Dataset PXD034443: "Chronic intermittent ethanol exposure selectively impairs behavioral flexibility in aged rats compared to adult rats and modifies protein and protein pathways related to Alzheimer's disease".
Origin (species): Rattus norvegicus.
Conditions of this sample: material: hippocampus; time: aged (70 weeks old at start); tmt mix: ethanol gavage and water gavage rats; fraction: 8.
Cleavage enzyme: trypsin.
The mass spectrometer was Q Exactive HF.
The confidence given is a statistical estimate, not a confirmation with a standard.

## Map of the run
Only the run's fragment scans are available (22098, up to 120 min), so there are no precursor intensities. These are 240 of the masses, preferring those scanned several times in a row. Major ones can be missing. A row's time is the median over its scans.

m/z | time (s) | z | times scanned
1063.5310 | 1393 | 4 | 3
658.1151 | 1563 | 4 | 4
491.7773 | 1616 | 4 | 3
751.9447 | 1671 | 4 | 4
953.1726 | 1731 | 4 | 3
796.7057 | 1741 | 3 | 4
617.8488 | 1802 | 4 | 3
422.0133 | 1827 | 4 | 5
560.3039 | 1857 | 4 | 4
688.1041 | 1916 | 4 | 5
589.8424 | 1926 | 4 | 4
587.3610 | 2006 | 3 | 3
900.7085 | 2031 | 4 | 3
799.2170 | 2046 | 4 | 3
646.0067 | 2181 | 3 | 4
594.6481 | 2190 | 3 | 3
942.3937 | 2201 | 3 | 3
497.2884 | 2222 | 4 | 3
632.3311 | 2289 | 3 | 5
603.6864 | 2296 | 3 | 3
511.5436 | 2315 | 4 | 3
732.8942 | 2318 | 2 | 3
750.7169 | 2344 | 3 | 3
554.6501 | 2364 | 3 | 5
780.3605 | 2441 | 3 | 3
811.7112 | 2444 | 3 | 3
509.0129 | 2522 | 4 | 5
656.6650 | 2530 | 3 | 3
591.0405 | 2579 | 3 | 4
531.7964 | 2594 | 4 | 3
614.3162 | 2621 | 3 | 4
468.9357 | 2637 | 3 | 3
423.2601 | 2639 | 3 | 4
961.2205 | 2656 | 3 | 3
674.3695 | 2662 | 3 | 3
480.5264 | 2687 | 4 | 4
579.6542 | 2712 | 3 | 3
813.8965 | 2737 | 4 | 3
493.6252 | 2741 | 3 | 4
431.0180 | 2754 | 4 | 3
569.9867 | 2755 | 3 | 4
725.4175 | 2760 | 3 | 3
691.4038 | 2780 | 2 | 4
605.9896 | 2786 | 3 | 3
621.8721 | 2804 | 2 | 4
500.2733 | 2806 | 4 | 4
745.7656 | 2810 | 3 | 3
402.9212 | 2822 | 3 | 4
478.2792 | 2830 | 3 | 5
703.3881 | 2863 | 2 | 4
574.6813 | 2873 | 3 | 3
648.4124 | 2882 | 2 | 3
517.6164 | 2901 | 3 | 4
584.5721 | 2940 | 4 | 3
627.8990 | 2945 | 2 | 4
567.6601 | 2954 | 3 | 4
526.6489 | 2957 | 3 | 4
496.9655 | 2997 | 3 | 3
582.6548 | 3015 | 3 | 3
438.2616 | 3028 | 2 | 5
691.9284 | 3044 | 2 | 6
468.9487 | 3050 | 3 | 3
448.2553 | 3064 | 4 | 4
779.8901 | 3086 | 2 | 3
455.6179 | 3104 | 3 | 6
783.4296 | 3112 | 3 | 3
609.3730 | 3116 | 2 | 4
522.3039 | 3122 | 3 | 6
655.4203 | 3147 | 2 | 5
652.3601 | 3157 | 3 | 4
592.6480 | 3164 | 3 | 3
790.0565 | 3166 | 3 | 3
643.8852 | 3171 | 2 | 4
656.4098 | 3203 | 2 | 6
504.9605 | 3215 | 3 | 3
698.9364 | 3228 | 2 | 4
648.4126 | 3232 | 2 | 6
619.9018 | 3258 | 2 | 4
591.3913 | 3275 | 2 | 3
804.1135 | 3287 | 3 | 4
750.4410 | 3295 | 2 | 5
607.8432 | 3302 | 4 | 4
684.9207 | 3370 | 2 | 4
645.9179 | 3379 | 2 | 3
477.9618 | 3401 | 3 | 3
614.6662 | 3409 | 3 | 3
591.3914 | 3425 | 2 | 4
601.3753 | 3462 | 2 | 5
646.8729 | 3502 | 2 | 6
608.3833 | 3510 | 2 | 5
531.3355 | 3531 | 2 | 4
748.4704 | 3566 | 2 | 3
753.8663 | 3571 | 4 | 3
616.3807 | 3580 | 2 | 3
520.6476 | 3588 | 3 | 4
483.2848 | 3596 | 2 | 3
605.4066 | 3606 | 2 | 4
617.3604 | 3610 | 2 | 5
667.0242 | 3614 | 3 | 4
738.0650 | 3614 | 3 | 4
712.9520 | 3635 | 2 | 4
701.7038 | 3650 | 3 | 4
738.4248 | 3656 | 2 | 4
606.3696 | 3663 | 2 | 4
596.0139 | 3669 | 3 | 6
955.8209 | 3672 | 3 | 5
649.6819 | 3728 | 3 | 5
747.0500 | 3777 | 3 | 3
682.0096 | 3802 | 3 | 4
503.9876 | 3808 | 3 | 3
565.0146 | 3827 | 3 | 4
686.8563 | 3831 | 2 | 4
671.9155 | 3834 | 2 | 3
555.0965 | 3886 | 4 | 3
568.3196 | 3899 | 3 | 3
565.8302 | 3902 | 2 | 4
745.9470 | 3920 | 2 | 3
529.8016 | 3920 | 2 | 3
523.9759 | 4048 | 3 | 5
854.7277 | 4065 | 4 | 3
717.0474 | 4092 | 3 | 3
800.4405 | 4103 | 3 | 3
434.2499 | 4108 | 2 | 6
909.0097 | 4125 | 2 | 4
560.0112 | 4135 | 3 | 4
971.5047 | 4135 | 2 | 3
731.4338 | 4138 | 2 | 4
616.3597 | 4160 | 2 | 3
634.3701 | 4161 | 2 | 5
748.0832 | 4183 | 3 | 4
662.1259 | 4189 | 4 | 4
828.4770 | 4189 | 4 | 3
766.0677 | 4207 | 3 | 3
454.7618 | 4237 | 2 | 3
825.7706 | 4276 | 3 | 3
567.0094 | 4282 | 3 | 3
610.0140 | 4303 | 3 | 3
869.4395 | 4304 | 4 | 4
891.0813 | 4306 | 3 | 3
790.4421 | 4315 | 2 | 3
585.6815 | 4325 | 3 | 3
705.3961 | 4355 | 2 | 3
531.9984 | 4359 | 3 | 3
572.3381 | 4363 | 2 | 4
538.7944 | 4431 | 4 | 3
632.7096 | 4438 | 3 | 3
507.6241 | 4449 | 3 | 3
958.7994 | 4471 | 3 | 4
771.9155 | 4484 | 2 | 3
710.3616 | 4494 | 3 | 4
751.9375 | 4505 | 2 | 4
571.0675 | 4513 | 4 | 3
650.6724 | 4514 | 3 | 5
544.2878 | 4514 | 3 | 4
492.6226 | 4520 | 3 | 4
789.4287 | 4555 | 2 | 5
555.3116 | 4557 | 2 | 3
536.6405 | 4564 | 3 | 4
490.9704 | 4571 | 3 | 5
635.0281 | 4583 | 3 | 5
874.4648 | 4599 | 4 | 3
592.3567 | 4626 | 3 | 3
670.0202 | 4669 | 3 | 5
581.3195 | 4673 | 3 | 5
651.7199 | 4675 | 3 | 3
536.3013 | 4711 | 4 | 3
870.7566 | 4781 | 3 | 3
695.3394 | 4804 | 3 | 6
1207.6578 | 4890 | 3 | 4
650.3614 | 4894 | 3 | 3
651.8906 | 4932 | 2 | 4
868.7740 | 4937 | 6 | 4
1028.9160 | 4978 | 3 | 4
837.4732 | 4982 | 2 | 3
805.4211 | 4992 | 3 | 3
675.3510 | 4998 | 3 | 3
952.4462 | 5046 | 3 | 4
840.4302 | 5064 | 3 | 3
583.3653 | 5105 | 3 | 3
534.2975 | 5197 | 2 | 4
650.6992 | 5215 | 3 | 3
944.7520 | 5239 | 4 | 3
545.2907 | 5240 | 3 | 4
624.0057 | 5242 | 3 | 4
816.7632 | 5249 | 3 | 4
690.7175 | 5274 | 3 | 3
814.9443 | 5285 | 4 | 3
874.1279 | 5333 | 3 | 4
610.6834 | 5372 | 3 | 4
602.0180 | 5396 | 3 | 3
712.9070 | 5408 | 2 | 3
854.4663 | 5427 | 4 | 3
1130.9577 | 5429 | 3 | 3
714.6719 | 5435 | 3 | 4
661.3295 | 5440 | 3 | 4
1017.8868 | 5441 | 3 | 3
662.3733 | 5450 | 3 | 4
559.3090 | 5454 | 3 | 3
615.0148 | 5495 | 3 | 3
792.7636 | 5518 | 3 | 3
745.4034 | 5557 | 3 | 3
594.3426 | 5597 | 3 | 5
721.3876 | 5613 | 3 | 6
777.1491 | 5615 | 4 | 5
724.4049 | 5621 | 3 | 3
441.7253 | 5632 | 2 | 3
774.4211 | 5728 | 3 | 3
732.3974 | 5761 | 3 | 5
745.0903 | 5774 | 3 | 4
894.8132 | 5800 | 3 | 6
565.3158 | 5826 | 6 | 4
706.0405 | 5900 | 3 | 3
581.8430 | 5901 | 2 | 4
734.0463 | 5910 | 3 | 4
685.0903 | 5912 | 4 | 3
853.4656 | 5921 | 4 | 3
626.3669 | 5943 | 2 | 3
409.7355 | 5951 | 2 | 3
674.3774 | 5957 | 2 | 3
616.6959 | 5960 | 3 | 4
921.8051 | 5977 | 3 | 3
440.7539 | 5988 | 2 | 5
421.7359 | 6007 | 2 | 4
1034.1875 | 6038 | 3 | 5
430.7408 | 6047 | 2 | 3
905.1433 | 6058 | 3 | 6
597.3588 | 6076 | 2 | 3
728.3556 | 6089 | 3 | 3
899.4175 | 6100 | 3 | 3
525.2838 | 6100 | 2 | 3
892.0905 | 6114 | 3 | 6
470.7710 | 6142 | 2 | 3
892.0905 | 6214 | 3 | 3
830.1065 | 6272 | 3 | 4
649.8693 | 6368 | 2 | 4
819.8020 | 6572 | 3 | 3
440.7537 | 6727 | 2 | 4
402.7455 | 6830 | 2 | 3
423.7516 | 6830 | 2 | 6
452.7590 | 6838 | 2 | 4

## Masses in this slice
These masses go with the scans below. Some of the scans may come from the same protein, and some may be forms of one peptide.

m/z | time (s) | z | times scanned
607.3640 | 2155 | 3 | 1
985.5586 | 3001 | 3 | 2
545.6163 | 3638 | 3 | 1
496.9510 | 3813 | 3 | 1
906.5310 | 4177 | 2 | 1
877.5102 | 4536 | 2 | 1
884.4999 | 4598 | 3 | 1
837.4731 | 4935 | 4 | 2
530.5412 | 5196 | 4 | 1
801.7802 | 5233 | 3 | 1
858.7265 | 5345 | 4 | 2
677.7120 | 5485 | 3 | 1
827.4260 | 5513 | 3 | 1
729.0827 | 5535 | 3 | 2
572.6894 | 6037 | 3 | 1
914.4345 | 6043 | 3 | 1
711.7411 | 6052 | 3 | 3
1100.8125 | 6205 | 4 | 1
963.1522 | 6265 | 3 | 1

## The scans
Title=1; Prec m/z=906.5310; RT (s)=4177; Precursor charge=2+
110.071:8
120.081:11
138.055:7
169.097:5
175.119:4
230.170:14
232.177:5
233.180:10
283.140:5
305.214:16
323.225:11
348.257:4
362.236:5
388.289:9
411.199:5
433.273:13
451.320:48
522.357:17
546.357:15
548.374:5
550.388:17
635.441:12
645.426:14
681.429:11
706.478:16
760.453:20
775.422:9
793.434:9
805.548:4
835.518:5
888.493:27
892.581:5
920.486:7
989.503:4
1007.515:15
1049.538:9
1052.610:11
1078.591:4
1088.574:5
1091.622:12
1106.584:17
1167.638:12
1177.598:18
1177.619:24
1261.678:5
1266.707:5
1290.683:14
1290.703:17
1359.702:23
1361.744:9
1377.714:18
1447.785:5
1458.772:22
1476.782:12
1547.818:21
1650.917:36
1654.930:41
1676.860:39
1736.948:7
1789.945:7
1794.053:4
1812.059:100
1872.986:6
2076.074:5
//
Leading candidate: [TMTpro]-GALVDC[Carbamidomethyl]SVALAK[TMTpro] 99%
Source protein: Glutamine--tRNA ligase (Qars1, Q66H61)
Peaks accounted for:
p	1812.059
y1	451.320
b9	1177.619
b5	760.453
y2	522.357
b10	1290.703
b8	1106.584
y4	706.478
cleaved tag	305.214
b3	546.357
b7	1007.515
b4	645.426
b2	433.273
y3	635.441
y8	1167.638
y7	1052.610
b11	1361.744
b6	920.486
y9	1266.707
b1	362.236
y6	892.581
b8-H2O	1088.574
y5	805.548
a8	1078.591
b7-H2O	989.503

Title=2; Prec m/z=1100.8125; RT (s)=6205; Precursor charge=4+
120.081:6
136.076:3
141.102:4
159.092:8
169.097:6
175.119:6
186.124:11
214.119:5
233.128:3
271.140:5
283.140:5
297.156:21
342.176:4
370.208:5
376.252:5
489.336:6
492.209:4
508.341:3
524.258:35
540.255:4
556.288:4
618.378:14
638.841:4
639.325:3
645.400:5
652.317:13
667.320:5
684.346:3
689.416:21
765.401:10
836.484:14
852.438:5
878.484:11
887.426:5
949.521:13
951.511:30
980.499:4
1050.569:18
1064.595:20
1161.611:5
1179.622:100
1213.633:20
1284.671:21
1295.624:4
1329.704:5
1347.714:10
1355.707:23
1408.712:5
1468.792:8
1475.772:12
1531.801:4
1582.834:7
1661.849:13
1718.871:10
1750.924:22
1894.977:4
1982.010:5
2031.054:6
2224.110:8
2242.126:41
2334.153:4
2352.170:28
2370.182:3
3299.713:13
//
Leading candidate: [TMTpro]-ALEAFDLDPAQWGVNVQPYSGSPANLAAYTALLQPHDR 99%
Source protein: Serine hydroxymethyltransferase (Shmt2, A6HQW0)
Peaks accounted for:
b8	1179.622
y21	2242.126
y4	524.258
b6	951.511
y22-H2O	2352.170
y12	1355.707
y16	1750.924
y11	1284.671
b4	689.416
int. PAQ	297.156
b7	1064.595
y10	1213.633
y9	1050.569
b3	618.378
b5	836.484
b12	1661.849
y8	949.521
y5	652.317
b11	1475.772
y7	878.484
int. VN-CO	186.124
b10	1347.714
b13	1718.871
y6	765.401
imm(W)	159.092
y21-H2O	2224.110
y13	1468.792
y14	1582.834
imm(F)	120.081
b16	2031.054
int. PA	169.097
y1	175.119
b2	489.336
b8-H2O	1161.611
y19	1982.010
b1	376.252
int. VN	214.119
b10-H2O	1329.704
int. GVN	271.140
int. GVNV	370.208
int. PAN	283.140
int. PYSGS	492.209
y18	1894.977
int. PA-CO	141.102
int. NVQ	342.176
int. PAQWG	540.255
imm(Y)	136.076
y22	2370.182
int. PAQWGV	639.325

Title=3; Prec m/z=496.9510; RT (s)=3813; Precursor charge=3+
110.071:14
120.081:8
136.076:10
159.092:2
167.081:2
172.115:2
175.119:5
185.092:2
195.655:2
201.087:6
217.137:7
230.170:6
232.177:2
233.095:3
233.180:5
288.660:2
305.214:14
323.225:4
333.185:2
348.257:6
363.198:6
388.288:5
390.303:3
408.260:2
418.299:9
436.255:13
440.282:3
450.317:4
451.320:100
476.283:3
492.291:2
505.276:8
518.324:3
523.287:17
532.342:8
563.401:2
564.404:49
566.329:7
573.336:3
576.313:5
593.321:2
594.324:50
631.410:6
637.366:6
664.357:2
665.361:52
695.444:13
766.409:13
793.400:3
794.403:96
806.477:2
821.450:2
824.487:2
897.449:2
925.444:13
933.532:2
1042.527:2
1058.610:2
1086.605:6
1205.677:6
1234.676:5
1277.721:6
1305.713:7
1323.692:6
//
Leading candidate: [TMTpro]-MSAAEMLK[TMTpro] 99%
Source protein: NHS-like 1 (Nhsl1, A0A8I6ASC1)
Peaks accounted for:
y1	451.320
b5	794.403
b4	665.361
b3	594.324
y2	564.404
b2	523.287
cleaved tag	305.214
b6	925.444
y3	695.444
b1	436.255
a5	766.409
b2-H2O	505.276
a3	566.329
int. AE	201.087
a4	637.366
b3-H2O	576.313
a6	897.449
a1	408.260
y4	824.487
y4-H2O	806.477

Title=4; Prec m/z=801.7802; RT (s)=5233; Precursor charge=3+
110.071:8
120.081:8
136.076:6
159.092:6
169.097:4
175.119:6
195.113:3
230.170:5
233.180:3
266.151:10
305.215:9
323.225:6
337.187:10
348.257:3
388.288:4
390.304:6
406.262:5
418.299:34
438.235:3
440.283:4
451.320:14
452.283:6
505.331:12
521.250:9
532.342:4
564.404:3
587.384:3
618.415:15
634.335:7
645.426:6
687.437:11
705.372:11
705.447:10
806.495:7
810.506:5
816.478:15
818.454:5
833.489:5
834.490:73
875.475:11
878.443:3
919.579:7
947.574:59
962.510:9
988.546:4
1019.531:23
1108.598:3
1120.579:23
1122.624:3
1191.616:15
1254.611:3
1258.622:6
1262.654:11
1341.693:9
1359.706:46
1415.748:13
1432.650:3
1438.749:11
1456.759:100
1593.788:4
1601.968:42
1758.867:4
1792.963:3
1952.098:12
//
Leading candidate: [TMTpro]-TVLSELPPAATGSGLAISVC[Carbamidomethyl]R 99%
Source protein: Cullin-associated NEDD8-dissociated protein 2 (Cand2, Q9R0L4)
Peaks accounted for:
y15	1456.759
b5	834.490
b6	947.574
y14	1359.706
y11	1120.579
y10	1019.531
b3	618.415
y12	1191.616
b5-H2O	816.478
b18-H2O	1952.098
b2	505.331
y8	875.475
b4-H2O	687.437
y13	1262.654
y6	705.372
y15-H2O	1438.749
b4	705.447
int. PPA	266.151
int. PPAA	337.187
y4	521.250
cleaved tag	305.215
y14-H2O	1341.693
y9	962.510
a5	806.495
a6	919.579
y5	634.335
y1	175.119
b1	406.262
y7	818.454
int. PA	169.097
int. PPAAT	438.235
int. PP	195.113

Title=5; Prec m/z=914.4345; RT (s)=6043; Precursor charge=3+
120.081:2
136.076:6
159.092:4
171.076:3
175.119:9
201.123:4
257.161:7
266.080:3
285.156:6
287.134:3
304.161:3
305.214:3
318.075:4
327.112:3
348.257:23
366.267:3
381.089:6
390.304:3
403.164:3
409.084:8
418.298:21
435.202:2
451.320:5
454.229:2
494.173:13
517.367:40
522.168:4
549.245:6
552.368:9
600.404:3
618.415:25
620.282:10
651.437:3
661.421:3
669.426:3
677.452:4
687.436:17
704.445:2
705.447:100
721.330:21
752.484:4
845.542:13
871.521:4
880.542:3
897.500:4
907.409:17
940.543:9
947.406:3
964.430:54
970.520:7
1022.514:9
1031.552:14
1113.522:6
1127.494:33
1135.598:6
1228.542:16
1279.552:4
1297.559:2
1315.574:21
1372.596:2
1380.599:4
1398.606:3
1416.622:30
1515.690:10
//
Leading candidate: [TMTpro]-LVTSPC[Carbamidomethyl]C[Trioxidation]IVTSTYGWTANMER 90%
Source protein: Heat shock protein HSP 90-alpha (Hsp90aa1, P82995)
Peaks accounted for:
b4	705.447
y8	964.430
b2	517.367
y9	1127.494
y12	1416.622
b3	618.415
y11	1315.574
b1	418.298
y6	721.330
y7	907.409
b4-H2O	687.436
y10	1228.542
y13	1515.690
y5	620.282
y1	175.119
int. PC[Carbamidomethyl]C[Trioxidation]	409.084
y4	549.245
imm(Y)	136.076
b7	1113.522
a4	677.452
int. VT	201.123
imm(W)	159.092
int. PC[Carbamidomethyl]C[Trioxidation]I	522.168
y12-H2O	1398.606
a1	390.304
y8-NH3	947.406
y2-NH3	287.134
b3-H2O	600.404
y2	304.161
cleaved tag	305.214
y3	435.202
y11-H2O	1297.559

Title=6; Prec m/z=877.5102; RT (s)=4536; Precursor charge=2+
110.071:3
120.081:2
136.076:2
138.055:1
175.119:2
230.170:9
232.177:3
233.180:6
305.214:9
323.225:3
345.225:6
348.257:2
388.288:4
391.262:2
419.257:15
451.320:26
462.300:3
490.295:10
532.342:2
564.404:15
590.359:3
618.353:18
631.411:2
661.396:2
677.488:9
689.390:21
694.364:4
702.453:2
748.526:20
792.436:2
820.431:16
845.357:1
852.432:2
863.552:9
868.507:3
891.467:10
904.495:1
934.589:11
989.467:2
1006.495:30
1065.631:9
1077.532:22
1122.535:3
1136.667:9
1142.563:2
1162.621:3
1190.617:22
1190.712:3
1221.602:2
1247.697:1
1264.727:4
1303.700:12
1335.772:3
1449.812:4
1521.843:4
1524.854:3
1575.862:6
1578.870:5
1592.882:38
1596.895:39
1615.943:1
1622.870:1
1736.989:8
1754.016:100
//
Leading candidate: [TMTpro]-NAQAMADALLK[TMTpro] 99%
Source protein: Serine hydroxymethyltransferase (Shmt2, A6HQW0)
Peaks accounted for:
p	1754.016
b7	1006.495
y1	451.320
b9	1190.617
b8	1077.532
b4	689.390
y4	748.526
b3	618.353
b5	820.431
b1	419.257
y2	564.404
b10	1303.700
y6	934.589
b2	490.295
b6	891.467
y8	1136.667
y5	863.552
y3	677.488
y7	1065.631
cleaved tag	305.214
y9	1264.727
y10	1335.772
a3	590.359
a2	462.300
p-H2O++	868.507
a9	1162.621
a5	792.436
a4	661.396
a1	391.262
b7-NH3	989.467
y9-NH3	1247.697

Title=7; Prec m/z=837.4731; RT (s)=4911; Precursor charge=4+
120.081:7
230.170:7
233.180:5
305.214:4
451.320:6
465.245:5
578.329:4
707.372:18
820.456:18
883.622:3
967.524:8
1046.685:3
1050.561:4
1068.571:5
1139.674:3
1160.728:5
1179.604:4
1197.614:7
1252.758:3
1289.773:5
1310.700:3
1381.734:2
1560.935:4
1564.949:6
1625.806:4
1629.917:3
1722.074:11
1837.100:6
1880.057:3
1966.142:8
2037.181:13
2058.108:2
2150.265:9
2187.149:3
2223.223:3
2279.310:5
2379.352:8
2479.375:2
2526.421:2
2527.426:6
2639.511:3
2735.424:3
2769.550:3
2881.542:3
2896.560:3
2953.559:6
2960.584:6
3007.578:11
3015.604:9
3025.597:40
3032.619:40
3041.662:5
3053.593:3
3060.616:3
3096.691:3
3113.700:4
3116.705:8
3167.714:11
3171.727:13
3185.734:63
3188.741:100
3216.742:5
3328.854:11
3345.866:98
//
Leading candidate: [TMTpro]-C[Carbamidomethyl]LELFTELAEDK[TMTpro]ENYK[TMTpro]K[TMTpro] 99%
Source protein: Heat shock protein HSP 90-alpha (Hsp90aa1, P82995)
Peaks accounted for:
b3	707.372
b4	820.456
y9	2037.181
y6	1722.074
y10	2150.265
b5	967.524
y8	1966.142
imm(F)	120.081
b7	1197.614
y7	1837.100
y13	2527.426
y1	451.320
b1	465.245
y11	2279.310
y5	1289.773
b6	1068.571
y4	1160.728
b6-H2O	1050.561
cleaved tag	305.214
b11	1625.806
b2	578.329
b7-H2O	1179.604
b16	2896.560
y2	883.622
b8	1310.700
b13	2187.149
y3	1046.685
y15	2769.550
b12	2058.108
b9	1381.734

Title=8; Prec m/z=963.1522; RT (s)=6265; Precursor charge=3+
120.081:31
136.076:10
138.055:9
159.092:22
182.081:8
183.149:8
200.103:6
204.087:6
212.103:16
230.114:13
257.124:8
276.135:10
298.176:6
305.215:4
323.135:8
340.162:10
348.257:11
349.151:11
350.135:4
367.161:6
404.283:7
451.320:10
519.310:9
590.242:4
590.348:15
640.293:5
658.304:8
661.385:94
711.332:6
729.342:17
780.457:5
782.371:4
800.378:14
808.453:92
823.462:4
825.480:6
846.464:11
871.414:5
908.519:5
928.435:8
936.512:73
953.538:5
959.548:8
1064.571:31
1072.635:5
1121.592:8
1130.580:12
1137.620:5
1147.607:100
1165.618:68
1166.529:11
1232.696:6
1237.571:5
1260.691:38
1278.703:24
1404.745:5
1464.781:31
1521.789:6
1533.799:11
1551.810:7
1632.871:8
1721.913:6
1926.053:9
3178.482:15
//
Leading candidate: [TMTpro]-VDAAFQQTLWSVAPISSGSEAAQGY 99%
Source protein: Ryanodine receptor 2 (Ryr2, B0LPN4)
Peaks accounted for:
b8-H2O	1147.607
b4	661.385
b5	808.453
b6	936.512
b8	1165.618
b9-H2O	1260.691
b7	1064.571
imm(F)	120.081
b10	1464.781
b9	1278.703
imm(W)	159.092
int. QT-H2O	212.103
b3	590.348
int. QT	230.114
y12	1166.529
y3-H2O	349.151
b11-H2O	1533.799
int. FQ	276.135
imm(Y)	136.076
b2	519.310
int. QQ	257.124
y1	182.081
b12-H2O	1632.871
b11	1551.810
b1	404.283
y3	367.161
b13	1721.913
int. PIS	298.176
int. AQ	200.103
y13	1237.571
a6	908.519
a5	780.457
a8	1137.620
cleaved tag	305.215
y3-NH3	350.135

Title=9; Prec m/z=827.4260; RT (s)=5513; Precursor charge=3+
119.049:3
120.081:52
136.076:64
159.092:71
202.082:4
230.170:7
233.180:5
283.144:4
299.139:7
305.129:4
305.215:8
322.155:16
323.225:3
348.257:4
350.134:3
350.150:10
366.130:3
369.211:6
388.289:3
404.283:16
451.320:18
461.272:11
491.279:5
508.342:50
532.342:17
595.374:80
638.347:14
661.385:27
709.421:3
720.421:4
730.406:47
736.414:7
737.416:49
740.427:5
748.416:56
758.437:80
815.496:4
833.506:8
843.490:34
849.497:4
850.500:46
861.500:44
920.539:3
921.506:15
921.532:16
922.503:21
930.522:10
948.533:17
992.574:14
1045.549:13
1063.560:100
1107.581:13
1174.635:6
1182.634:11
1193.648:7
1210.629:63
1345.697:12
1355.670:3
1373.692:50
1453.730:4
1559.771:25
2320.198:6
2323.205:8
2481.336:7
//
Leading candidate: [TMTpro]-VQESISDFYWYYSGK[TMTpro] 99%
Source protein: Ryanodine receptor 2 (Ryr2, B0LPN4)
Peaks accounted for:
b7	1063.560
y3	595.374
y4	758.437
imm(W)	159.092
imm(Y)	136.076
b8	1210.629
b4	748.416
imm(F)	120.081
y2	508.342
b9	1373.692
b4-H2O	730.406
b5	861.500
b5-H2O	843.490
b3	661.385
b10	1559.771
y1	451.320
b6	948.533
b2	532.342
b1	404.283
int. YW-CO	322.155
y5	921.506
y6	1107.581
b7-H2O	1045.549
a9	1345.697
a8	1182.634
b6-H2O	930.522
int. YW	350.150
a5	833.506
cleaved tag	305.215
y4-H2O	740.427
a4	720.421
b9-H2O	1355.670
int. SDF	350.134
a6	920.539

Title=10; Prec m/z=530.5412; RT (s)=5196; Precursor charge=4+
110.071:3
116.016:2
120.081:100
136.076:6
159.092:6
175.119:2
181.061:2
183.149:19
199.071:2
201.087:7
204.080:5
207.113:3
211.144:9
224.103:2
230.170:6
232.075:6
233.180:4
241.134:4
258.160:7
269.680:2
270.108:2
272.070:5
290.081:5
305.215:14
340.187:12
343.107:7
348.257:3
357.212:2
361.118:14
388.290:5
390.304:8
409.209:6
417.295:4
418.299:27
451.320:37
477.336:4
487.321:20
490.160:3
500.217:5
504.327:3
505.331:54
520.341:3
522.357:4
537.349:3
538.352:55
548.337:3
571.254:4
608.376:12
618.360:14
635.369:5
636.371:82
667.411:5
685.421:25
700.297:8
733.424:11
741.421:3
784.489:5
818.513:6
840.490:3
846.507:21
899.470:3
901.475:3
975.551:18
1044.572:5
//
Leading candidate: [TMTpro]-LSMPIEC[Carbamidomethyl]AEVFSK[TMTpro] 99%
Source protein: Ryanodine receptor 2 (Ryr2, B0LPN4)
Peaks accounted for:
imm(F)	120.081
b3	636.371
y2	538.352
b2	505.331
y1	451.320
b1	418.299
y3	685.421
b5	846.507
b2-H2O	487.321
int. PI-CO	183.149
b6	975.551
cleaved tag	305.215
int. EC[Carbamidomethyl]A	361.118
b3-H2O	618.360
a3	608.376
int. PIE	340.187
b4	733.424
int. PI	211.144
int. PIEC[Carbamidomethyl]AE	700.297
a1	390.304
int. EC[Carbamidomethyl]A-H2O	343.107
int. AE	201.087
int. C[Carbamidomethyl]A	232.075
a5	818.513
int. EC[Carbamidomethyl]	290.081
int. PIEC[Carbamidomethyl]	500.217
y4	784.489
int. EC[Carbamidomethyl]-H2O	272.070
int. C[Carbamidomethyl]A-CO	204.080
y3-H2O	667.411
int. PIEC[Carbamidomethyl]A	571.254
a2	477.336
int. EC[Carbamidomethyl]AE	490.160
y2-H2O	520.341
y2++	269.680

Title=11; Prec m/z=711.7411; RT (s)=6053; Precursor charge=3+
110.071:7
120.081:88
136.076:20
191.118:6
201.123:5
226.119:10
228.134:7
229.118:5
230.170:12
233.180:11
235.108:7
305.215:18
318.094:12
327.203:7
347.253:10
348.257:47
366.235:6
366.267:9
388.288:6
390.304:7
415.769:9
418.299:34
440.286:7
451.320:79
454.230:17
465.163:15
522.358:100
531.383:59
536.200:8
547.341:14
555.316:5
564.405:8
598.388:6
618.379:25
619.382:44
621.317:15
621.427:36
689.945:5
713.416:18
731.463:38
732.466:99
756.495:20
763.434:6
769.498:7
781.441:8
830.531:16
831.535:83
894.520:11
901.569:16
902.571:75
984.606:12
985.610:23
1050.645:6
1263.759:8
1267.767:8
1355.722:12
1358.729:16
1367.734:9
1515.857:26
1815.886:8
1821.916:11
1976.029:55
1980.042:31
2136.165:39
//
Leading candidate: [TMTpro]-IEAIVAFSDDFVAK[TMTpro] 99%
Source protein: Ryanodine receptor 2 (Ryr2, B0LPN4)
Peaks accounted for:
y2	522.358
imm(F)	120.081
y1	451.320
b4	731.463
y3	621.427
b1	418.299
b3	618.379
cleaved tag	305.215
b5	830.531
b6	901.569
int. FSDD	465.163
b2	547.341
int. SDD	318.094
a1	390.304

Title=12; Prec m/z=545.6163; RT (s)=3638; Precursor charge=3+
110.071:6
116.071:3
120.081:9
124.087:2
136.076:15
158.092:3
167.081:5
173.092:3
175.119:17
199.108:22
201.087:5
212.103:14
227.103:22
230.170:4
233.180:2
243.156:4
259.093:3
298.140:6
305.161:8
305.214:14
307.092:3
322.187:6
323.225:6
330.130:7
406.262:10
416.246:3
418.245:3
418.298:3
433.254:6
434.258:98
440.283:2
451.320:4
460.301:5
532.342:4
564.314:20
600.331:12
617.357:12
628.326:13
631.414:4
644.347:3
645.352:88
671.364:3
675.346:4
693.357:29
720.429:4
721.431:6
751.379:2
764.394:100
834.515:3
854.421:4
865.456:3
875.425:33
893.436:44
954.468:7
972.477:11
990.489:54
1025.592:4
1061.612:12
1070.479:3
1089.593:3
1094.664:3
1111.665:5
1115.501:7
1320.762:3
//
Leading candidate: [TMTpro]-EPNPEAEELFR 99%
Source protein: Ryanodine receptor 2 (Ryr2, B0LPN4)
Peaks accounted for:
y6	764.394
b1	434.258
b3	645.352
y8	990.489
y7	893.436
y7-H2O	875.425
y5	693.357
int. PE-CO	199.108
int. PE	227.103
y4	564.314
y1	175.119
int. PN	212.103
cleaved tag	305.214
b3-NH3	628.326
a3	617.357
y8-H2O	972.477
a1	406.262
imm(F)	120.081
y2-NH3	305.161
int. EAE	330.130
int. PEA	298.140
y2	322.187
int. EA	201.087
y5-H2O	675.346
b5-NH3	854.421
y1-NH3	158.092
y3-NH3	418.245
int. EA-CO	173.092
int. EE	259.093

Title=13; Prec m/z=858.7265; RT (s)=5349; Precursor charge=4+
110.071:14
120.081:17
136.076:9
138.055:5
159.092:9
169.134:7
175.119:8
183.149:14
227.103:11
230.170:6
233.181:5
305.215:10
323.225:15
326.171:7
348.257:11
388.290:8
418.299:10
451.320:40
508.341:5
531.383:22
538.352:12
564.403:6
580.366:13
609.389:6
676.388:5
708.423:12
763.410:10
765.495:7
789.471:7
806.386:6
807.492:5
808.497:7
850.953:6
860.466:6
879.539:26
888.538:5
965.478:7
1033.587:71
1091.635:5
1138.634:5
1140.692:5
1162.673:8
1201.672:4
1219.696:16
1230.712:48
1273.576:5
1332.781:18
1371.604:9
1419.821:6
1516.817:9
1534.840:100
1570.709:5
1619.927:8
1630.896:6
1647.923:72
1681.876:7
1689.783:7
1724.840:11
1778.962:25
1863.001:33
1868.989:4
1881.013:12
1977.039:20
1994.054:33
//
Leading candidate: [TMTpro]-LIPHNPNAGLSDLMTNPIPVPEVQEK[TMTpro] 90%
Source protein: Ryanodine receptor 2 (Ryr2, B0LPN4)
Peaks accounted for:
y6	1033.587
y1	451.320
b5	879.539
b2	531.383
imm(H)	110.071
y2	580.366
y3	708.423
b1	418.299
cleaved tag	305.215
b12-NH3	1516.817
int. VPE	326.171
b4	765.495
y4	807.492
b9-NH3	1201.672

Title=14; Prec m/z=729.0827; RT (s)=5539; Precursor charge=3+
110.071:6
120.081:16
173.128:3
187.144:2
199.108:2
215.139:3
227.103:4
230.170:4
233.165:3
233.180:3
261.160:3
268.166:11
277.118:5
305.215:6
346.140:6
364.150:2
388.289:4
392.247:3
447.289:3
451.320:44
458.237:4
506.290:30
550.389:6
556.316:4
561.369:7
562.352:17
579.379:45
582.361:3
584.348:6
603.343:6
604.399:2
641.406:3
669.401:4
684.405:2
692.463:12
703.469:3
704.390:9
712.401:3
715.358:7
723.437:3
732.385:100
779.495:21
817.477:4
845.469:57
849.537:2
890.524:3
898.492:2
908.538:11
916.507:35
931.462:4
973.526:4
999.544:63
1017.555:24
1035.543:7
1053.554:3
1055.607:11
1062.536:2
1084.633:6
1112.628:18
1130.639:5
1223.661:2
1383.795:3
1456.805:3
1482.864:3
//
Leading candidate: [TMTpro]-SNPELATLFESIQK[TMTpro] 99%
Source protein: Cullin-associated NEDD8-dissociated protein 2 (Cand2, Q9R0L4)
Peaks accounted for:
b4	732.385
b7-H2O	999.544
b5	845.469
y2	579.379
y1	451.320
b6	916.507
b2	506.290
b7	1017.555
y4	779.495
b8-H2O	1112.628
y2-NH3	562.352
imm(F)	120.081
y3	692.463
y6	1055.607
y5	908.538
a4	704.390
b4-NH3	715.358
y2-H2O	561.369
cleaved tag	305.215
int. FES-H2O	346.140
b3	603.343
b8	1130.639
int. FE	277.118
a5	817.477
int. PE	227.103
y5-H2O	890.524
int. LF-CO	233.165
b1	392.247
int. LF	261.160
int. TL	215.139
int. FES	364.150
b6-H2O	898.492
int. PE-CO	199.108
int. TL-CO	187.144

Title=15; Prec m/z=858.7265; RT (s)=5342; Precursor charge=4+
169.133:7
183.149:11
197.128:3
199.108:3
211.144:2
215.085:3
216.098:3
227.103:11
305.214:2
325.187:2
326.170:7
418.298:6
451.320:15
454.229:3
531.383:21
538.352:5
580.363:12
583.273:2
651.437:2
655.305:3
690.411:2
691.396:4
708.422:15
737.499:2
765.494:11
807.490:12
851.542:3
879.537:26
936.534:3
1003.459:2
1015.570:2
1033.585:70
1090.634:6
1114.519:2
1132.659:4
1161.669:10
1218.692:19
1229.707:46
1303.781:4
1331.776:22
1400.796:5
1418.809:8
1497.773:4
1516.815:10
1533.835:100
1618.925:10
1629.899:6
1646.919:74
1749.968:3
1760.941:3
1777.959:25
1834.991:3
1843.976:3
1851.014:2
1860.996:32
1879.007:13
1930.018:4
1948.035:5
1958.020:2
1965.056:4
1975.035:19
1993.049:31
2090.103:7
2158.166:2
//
Same precursor as scan 13 and at about the same time. The peaks in common include that scan's b2, b4, b5, y1, y2, y3, y4 and y6.
Leading candidate: [TMTpro]-LIPHNPNAGLSDLMTNPIPVPEVQEK[TMTpro] 99%
Source protein: Ryanodine receptor 2 (Ryr2, B0LPN4)
Peaks accounted for:
b12	1533.835
b13	1646.919
y6	1033.585
y8	1229.707
b15-H2O	1860.996
b16	1993.049
b5	879.537
b14	1777.959
b10	1331.776
b2	531.383
b9	1218.692
b16-H2O	1975.035
y3	708.422
y1	451.320
b15	1879.007
y2	580.363
y4	807.490
int. IP-CO	183.149
int. PE	227.103
b4	765.494
a13	1618.925
b12-NH3	1516.815
b8	1161.669
b11	1418.809
int. VPE	326.170
b17	2090.103
int. PV-CO	169.133
b7	1090.634
b13-NH3	1629.899
b1	418.298
b11-H2O	1400.796
a10	1303.781
y3-NH3	691.396
a16	1965.056
y7	1132.659
int. PE-CO	199.108
a5	851.542
int. TN	216.098
b14-NH3	1760.941
int. PV	197.128
a14	1749.968
y5	936.534
int. PEVQ	454.229
y6-H2O	1015.570
y3-H2O	690.411
a4	737.499
cleaved tag	305.214
int. PEVQE	583.273
int. NPI	325.187
int. IP	211.144
a15	1851.014

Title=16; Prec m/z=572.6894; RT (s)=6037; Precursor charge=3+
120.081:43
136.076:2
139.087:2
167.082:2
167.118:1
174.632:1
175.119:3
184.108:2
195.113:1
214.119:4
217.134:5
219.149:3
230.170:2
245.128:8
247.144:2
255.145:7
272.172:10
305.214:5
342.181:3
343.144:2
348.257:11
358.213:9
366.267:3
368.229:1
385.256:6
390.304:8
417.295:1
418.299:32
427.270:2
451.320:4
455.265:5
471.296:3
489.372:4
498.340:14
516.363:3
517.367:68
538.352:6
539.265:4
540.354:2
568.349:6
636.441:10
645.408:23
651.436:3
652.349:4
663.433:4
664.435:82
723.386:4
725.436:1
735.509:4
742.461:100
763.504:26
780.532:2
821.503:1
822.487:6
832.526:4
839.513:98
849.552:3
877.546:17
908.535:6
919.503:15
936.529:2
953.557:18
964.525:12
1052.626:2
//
Leading candidate: [TMTpro]-LVFVNPPFLLPR 99%
Source protein: Cullin-associated NEDD8-dissociated protein 2 (Cand2, Q9R0L4)
Peaks accounted for:
y6	742.461
y7	839.513
b3	664.435
b2	517.367
imm(F)	120.081
b1	418.299
b4	763.504
y5	645.408
y8	953.557
b5	877.546
y4	498.340
a3	636.441
y2	272.172
int. PFL	358.213
int. PF	245.128
a1	390.304
y2-NH3	255.145
int. PPFLL	568.349
y3	385.256
y7-NH3	822.487
int. PF-CO	217.134
int. PPFL	455.265
cleaved tag	305.214
a2	489.372
a4	735.509
int. VN	214.119
y1	175.119
int. VF-CO	219.149
int. PFLL	471.296
int. PPF	342.181
a5	849.552
y8-NH3	936.529
y9	1052.626
int. VF	247.144
y6-NH3	725.436
y3-NH3	368.229
int. PP-CO	167.118
int. PP	195.113

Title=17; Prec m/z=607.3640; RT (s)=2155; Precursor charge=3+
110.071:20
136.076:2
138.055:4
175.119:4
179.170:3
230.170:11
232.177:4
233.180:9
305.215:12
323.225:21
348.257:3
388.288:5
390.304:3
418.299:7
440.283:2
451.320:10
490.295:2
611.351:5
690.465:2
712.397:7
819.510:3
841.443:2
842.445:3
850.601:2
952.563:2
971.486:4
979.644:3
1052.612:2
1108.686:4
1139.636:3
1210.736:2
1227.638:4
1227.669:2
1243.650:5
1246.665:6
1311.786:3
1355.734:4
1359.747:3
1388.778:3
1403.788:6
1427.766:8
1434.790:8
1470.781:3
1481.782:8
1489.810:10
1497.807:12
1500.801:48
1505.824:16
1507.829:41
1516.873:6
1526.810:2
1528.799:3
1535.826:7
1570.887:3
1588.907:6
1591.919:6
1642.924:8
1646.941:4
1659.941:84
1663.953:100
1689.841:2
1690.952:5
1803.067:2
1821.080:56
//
Leading candidate: [TMTpro]-IK[TMTpro]EETC[Carbamidomethyl]K[TMTpro] 90%
Source protein: Dedicator of cytokinesis 2 (Dock2, A0A8I5ZRT6)
Peaks accounted for:
cleaved tag	305.215
y1	451.320
b1	418.299
y3	712.397
y2	611.351
b4	1108.686
a1	390.304
b3	979.644
b2	850.601
y4	841.443

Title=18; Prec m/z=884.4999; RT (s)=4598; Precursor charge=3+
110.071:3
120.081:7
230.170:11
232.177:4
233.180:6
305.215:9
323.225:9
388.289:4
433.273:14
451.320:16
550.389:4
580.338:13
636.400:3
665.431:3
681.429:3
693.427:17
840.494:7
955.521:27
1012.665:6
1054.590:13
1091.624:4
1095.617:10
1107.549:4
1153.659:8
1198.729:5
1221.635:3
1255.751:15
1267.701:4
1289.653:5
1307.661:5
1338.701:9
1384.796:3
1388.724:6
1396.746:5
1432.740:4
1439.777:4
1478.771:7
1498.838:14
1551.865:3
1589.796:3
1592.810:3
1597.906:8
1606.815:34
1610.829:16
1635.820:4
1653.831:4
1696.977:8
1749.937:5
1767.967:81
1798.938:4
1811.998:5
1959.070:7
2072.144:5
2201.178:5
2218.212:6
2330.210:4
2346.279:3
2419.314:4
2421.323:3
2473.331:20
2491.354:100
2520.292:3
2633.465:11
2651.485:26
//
Leading candidate: [TMTpro]-QFIFDVVNEGGEK[TMTpro]EK[TMTpro] 99%
Source protein: Ryanodine receptor 2 (Ryr2, B0LPN4)
Peaks accounted for:
b5	955.521
p	2651.485
b3	693.427
y1	451.320
y6	1255.751
y8	1498.838
b1	433.273
b6	1054.590
b2	580.338
cleaved tag	305.215
b7	1153.659
y9	1597.906
y10	1696.977
b4	840.494
y12	1959.070
imm(F)	120.081
y3	1012.665
b13	2072.144
b9	1396.746
b14	2201.178
y5	1198.729
y11	1811.998
b8	1267.701
y7	1384.796
a3	665.431

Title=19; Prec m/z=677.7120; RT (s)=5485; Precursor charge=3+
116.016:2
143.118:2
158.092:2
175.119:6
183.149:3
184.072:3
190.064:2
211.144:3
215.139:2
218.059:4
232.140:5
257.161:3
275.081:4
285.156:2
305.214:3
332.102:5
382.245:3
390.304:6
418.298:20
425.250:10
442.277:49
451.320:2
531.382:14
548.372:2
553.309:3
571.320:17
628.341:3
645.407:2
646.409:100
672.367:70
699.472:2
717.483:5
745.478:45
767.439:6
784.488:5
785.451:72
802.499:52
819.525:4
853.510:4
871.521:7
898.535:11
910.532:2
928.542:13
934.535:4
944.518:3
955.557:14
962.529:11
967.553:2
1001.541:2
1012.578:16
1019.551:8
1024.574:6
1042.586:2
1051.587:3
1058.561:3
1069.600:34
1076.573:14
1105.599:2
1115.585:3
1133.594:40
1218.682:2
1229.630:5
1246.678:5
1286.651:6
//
Leading candidate: [TMTpro]-ILDVGC[Carbamidomethyl]GGGLLTEPLGR 99%
Source protein: Ubiquinone biosynthesis O-methyltransferase, mitochondrial (Coq3, Q63159)
Peaks accounted for:
b3	646.409
y7	785.451
y6	672.367
b5	802.499
y4	442.277
b4	745.478
b9	1133.594
y11	1069.600
b1	418.298
y5	571.320
y10	1012.578
y9	955.557
b2	531.382
b8	1076.573
y8	898.535
b6	962.529
y4-NH3	425.250
b7	1019.551
y1	175.119
y13	1286.651
y7-H2O	767.439
a1	390.304
b5-H2O	784.488
b10	1246.678
a4	717.483
y12	1229.630
y2	232.140
int. GC[Carbamidomethyl]GG	332.102
a6	934.535
int. GC[Carbamidomethyl]G	275.081
int. GC[Carbamidomethyl]	218.059
cleaved tag	305.214
b9-H2O	1115.585
y11-H2O	1051.587
int. PL-CO	183.149
b8-H2O	1058.561
y5-H2O	553.309
b6-H2O	944.518
int. PL	211.144
a10	1218.682
b7-H2O	1001.541
int. LT	215.139
int. GGGL	285.156
int. GC[Carbamidomethyl]-CO	190.064
y1-NH3	158.092
a9	1105.599

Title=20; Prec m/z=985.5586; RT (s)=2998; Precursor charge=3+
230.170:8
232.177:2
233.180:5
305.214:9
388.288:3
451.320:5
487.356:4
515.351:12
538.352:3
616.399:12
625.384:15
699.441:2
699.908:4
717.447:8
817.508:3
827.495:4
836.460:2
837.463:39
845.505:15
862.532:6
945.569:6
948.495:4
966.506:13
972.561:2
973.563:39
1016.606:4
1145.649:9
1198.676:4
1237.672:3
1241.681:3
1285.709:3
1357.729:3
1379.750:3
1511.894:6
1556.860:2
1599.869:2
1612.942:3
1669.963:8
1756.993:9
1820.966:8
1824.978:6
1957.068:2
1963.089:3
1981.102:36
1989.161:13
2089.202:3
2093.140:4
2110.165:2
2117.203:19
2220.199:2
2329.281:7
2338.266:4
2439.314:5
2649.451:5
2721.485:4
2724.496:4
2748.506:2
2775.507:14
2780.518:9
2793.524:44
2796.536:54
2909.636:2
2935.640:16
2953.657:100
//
Leading candidate: no reliable match

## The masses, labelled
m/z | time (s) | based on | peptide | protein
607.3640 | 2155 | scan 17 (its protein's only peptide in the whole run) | [TMTpro]-IK[TMTpro]EETC[Carbamidomethyl]K[TMTpro] | Dock2 (rests on one peptide)
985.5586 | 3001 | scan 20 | unknown | -
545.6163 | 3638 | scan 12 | [TMTpro]-EPNPEAEELFR | Ryr2
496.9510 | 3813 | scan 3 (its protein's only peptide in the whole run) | [TMTpro]-MSAAEMLK[TMTpro] | Nhsl1 (rests on one peptide)
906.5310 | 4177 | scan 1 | [TMTpro]-GALVDC[Carbamidomethyl]SVALAK[TMTpro] | Qars1
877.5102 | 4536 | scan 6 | [TMTpro]-NAQAMADALLK[TMTpro] | Shmt2
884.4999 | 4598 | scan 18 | [TMTpro]-QFIFDVVNEGGEK[TMTpro]EK[TMTpro] | Ryr2
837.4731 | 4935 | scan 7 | [TMTpro]-C[Carbamidomethyl]LELFTELAEDK[TMTpro]ENYK[TMTpro]K[TMTpro] | Hsp90aa1
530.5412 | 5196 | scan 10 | [TMTpro]-LSMPIEC[Carbamidomethyl]AEVFSK[TMTpro] | Ryr2
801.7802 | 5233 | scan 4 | [TMTpro]-TVLSELPPAATGSGLAISVC[Carbamidomethyl]R | Cand2
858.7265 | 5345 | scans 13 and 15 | [TMTpro]-LIPHNPNAGLSDLMTNPIPVPEVQEK[TMTpro] | Ryr2
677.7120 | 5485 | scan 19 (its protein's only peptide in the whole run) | [TMTpro]-ILDVGC[Carbamidomethyl]GGGLLTEPLGR | Coq3 (rests on one peptide)
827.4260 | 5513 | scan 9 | [TMTpro]-VQESISDFYWYYSGK[TMTpro] | Ryr2
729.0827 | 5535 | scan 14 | [TMTpro]-SNPELATLFESIQK[TMTpro] | Cand2
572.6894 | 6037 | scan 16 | [TMTpro]-LVFVNPPFLLPR | Cand2
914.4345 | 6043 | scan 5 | [TMTpro]-LVTSPC[Carbamidomethyl]C[Trioxidation]IVTSTYGWTANMER | Hsp90aa1
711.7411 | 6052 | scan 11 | [TMTpro]-IEAIVAFSDDFVAK[TMTpro] | Ryr2
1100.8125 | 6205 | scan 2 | [TMTpro]-ALEAFDLDPAQWGVNVQPYSGSPANLAAYTALLQPHDR | Shmt2
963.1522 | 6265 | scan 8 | [TMTpro]-VDAAFQQTLWSVAPISSGSEAAQGY | Ryr2

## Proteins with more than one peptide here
- Scans 2 and 6: 2 peptides of Serine hydroxymethyltransferase (Shmt2, A6HQW0). These scans cover residues 123-160 and 357-367 of its 521 residues.
- Scans 4, 14 and 16: 3 peptides of Cullin-associated NEDD8-dissociated protein 2 (Cand2, Q9R0L4). These scans cover residues 150-170, 1000-1011 and 1246-1259 of its 1273 residues.
- Scans 5 and 7: 2 peptides of Heat shock protein HSP 90-alpha (Hsp90aa1, P82995). These scans cover residues 421-437 and 593-613 of its 733 residues.
- Scans 8, 9, 10, 11, 12, 13, 15 and 18: 7 peptides of Ryanodine receptor 2 (Ryr2, B0LPN4). These scans cover residues 196-220, 1297-1309, 1914-1927, 3379-3389, 3869-3883, 4159-4173 and 4381-4406 of its 4955 residues.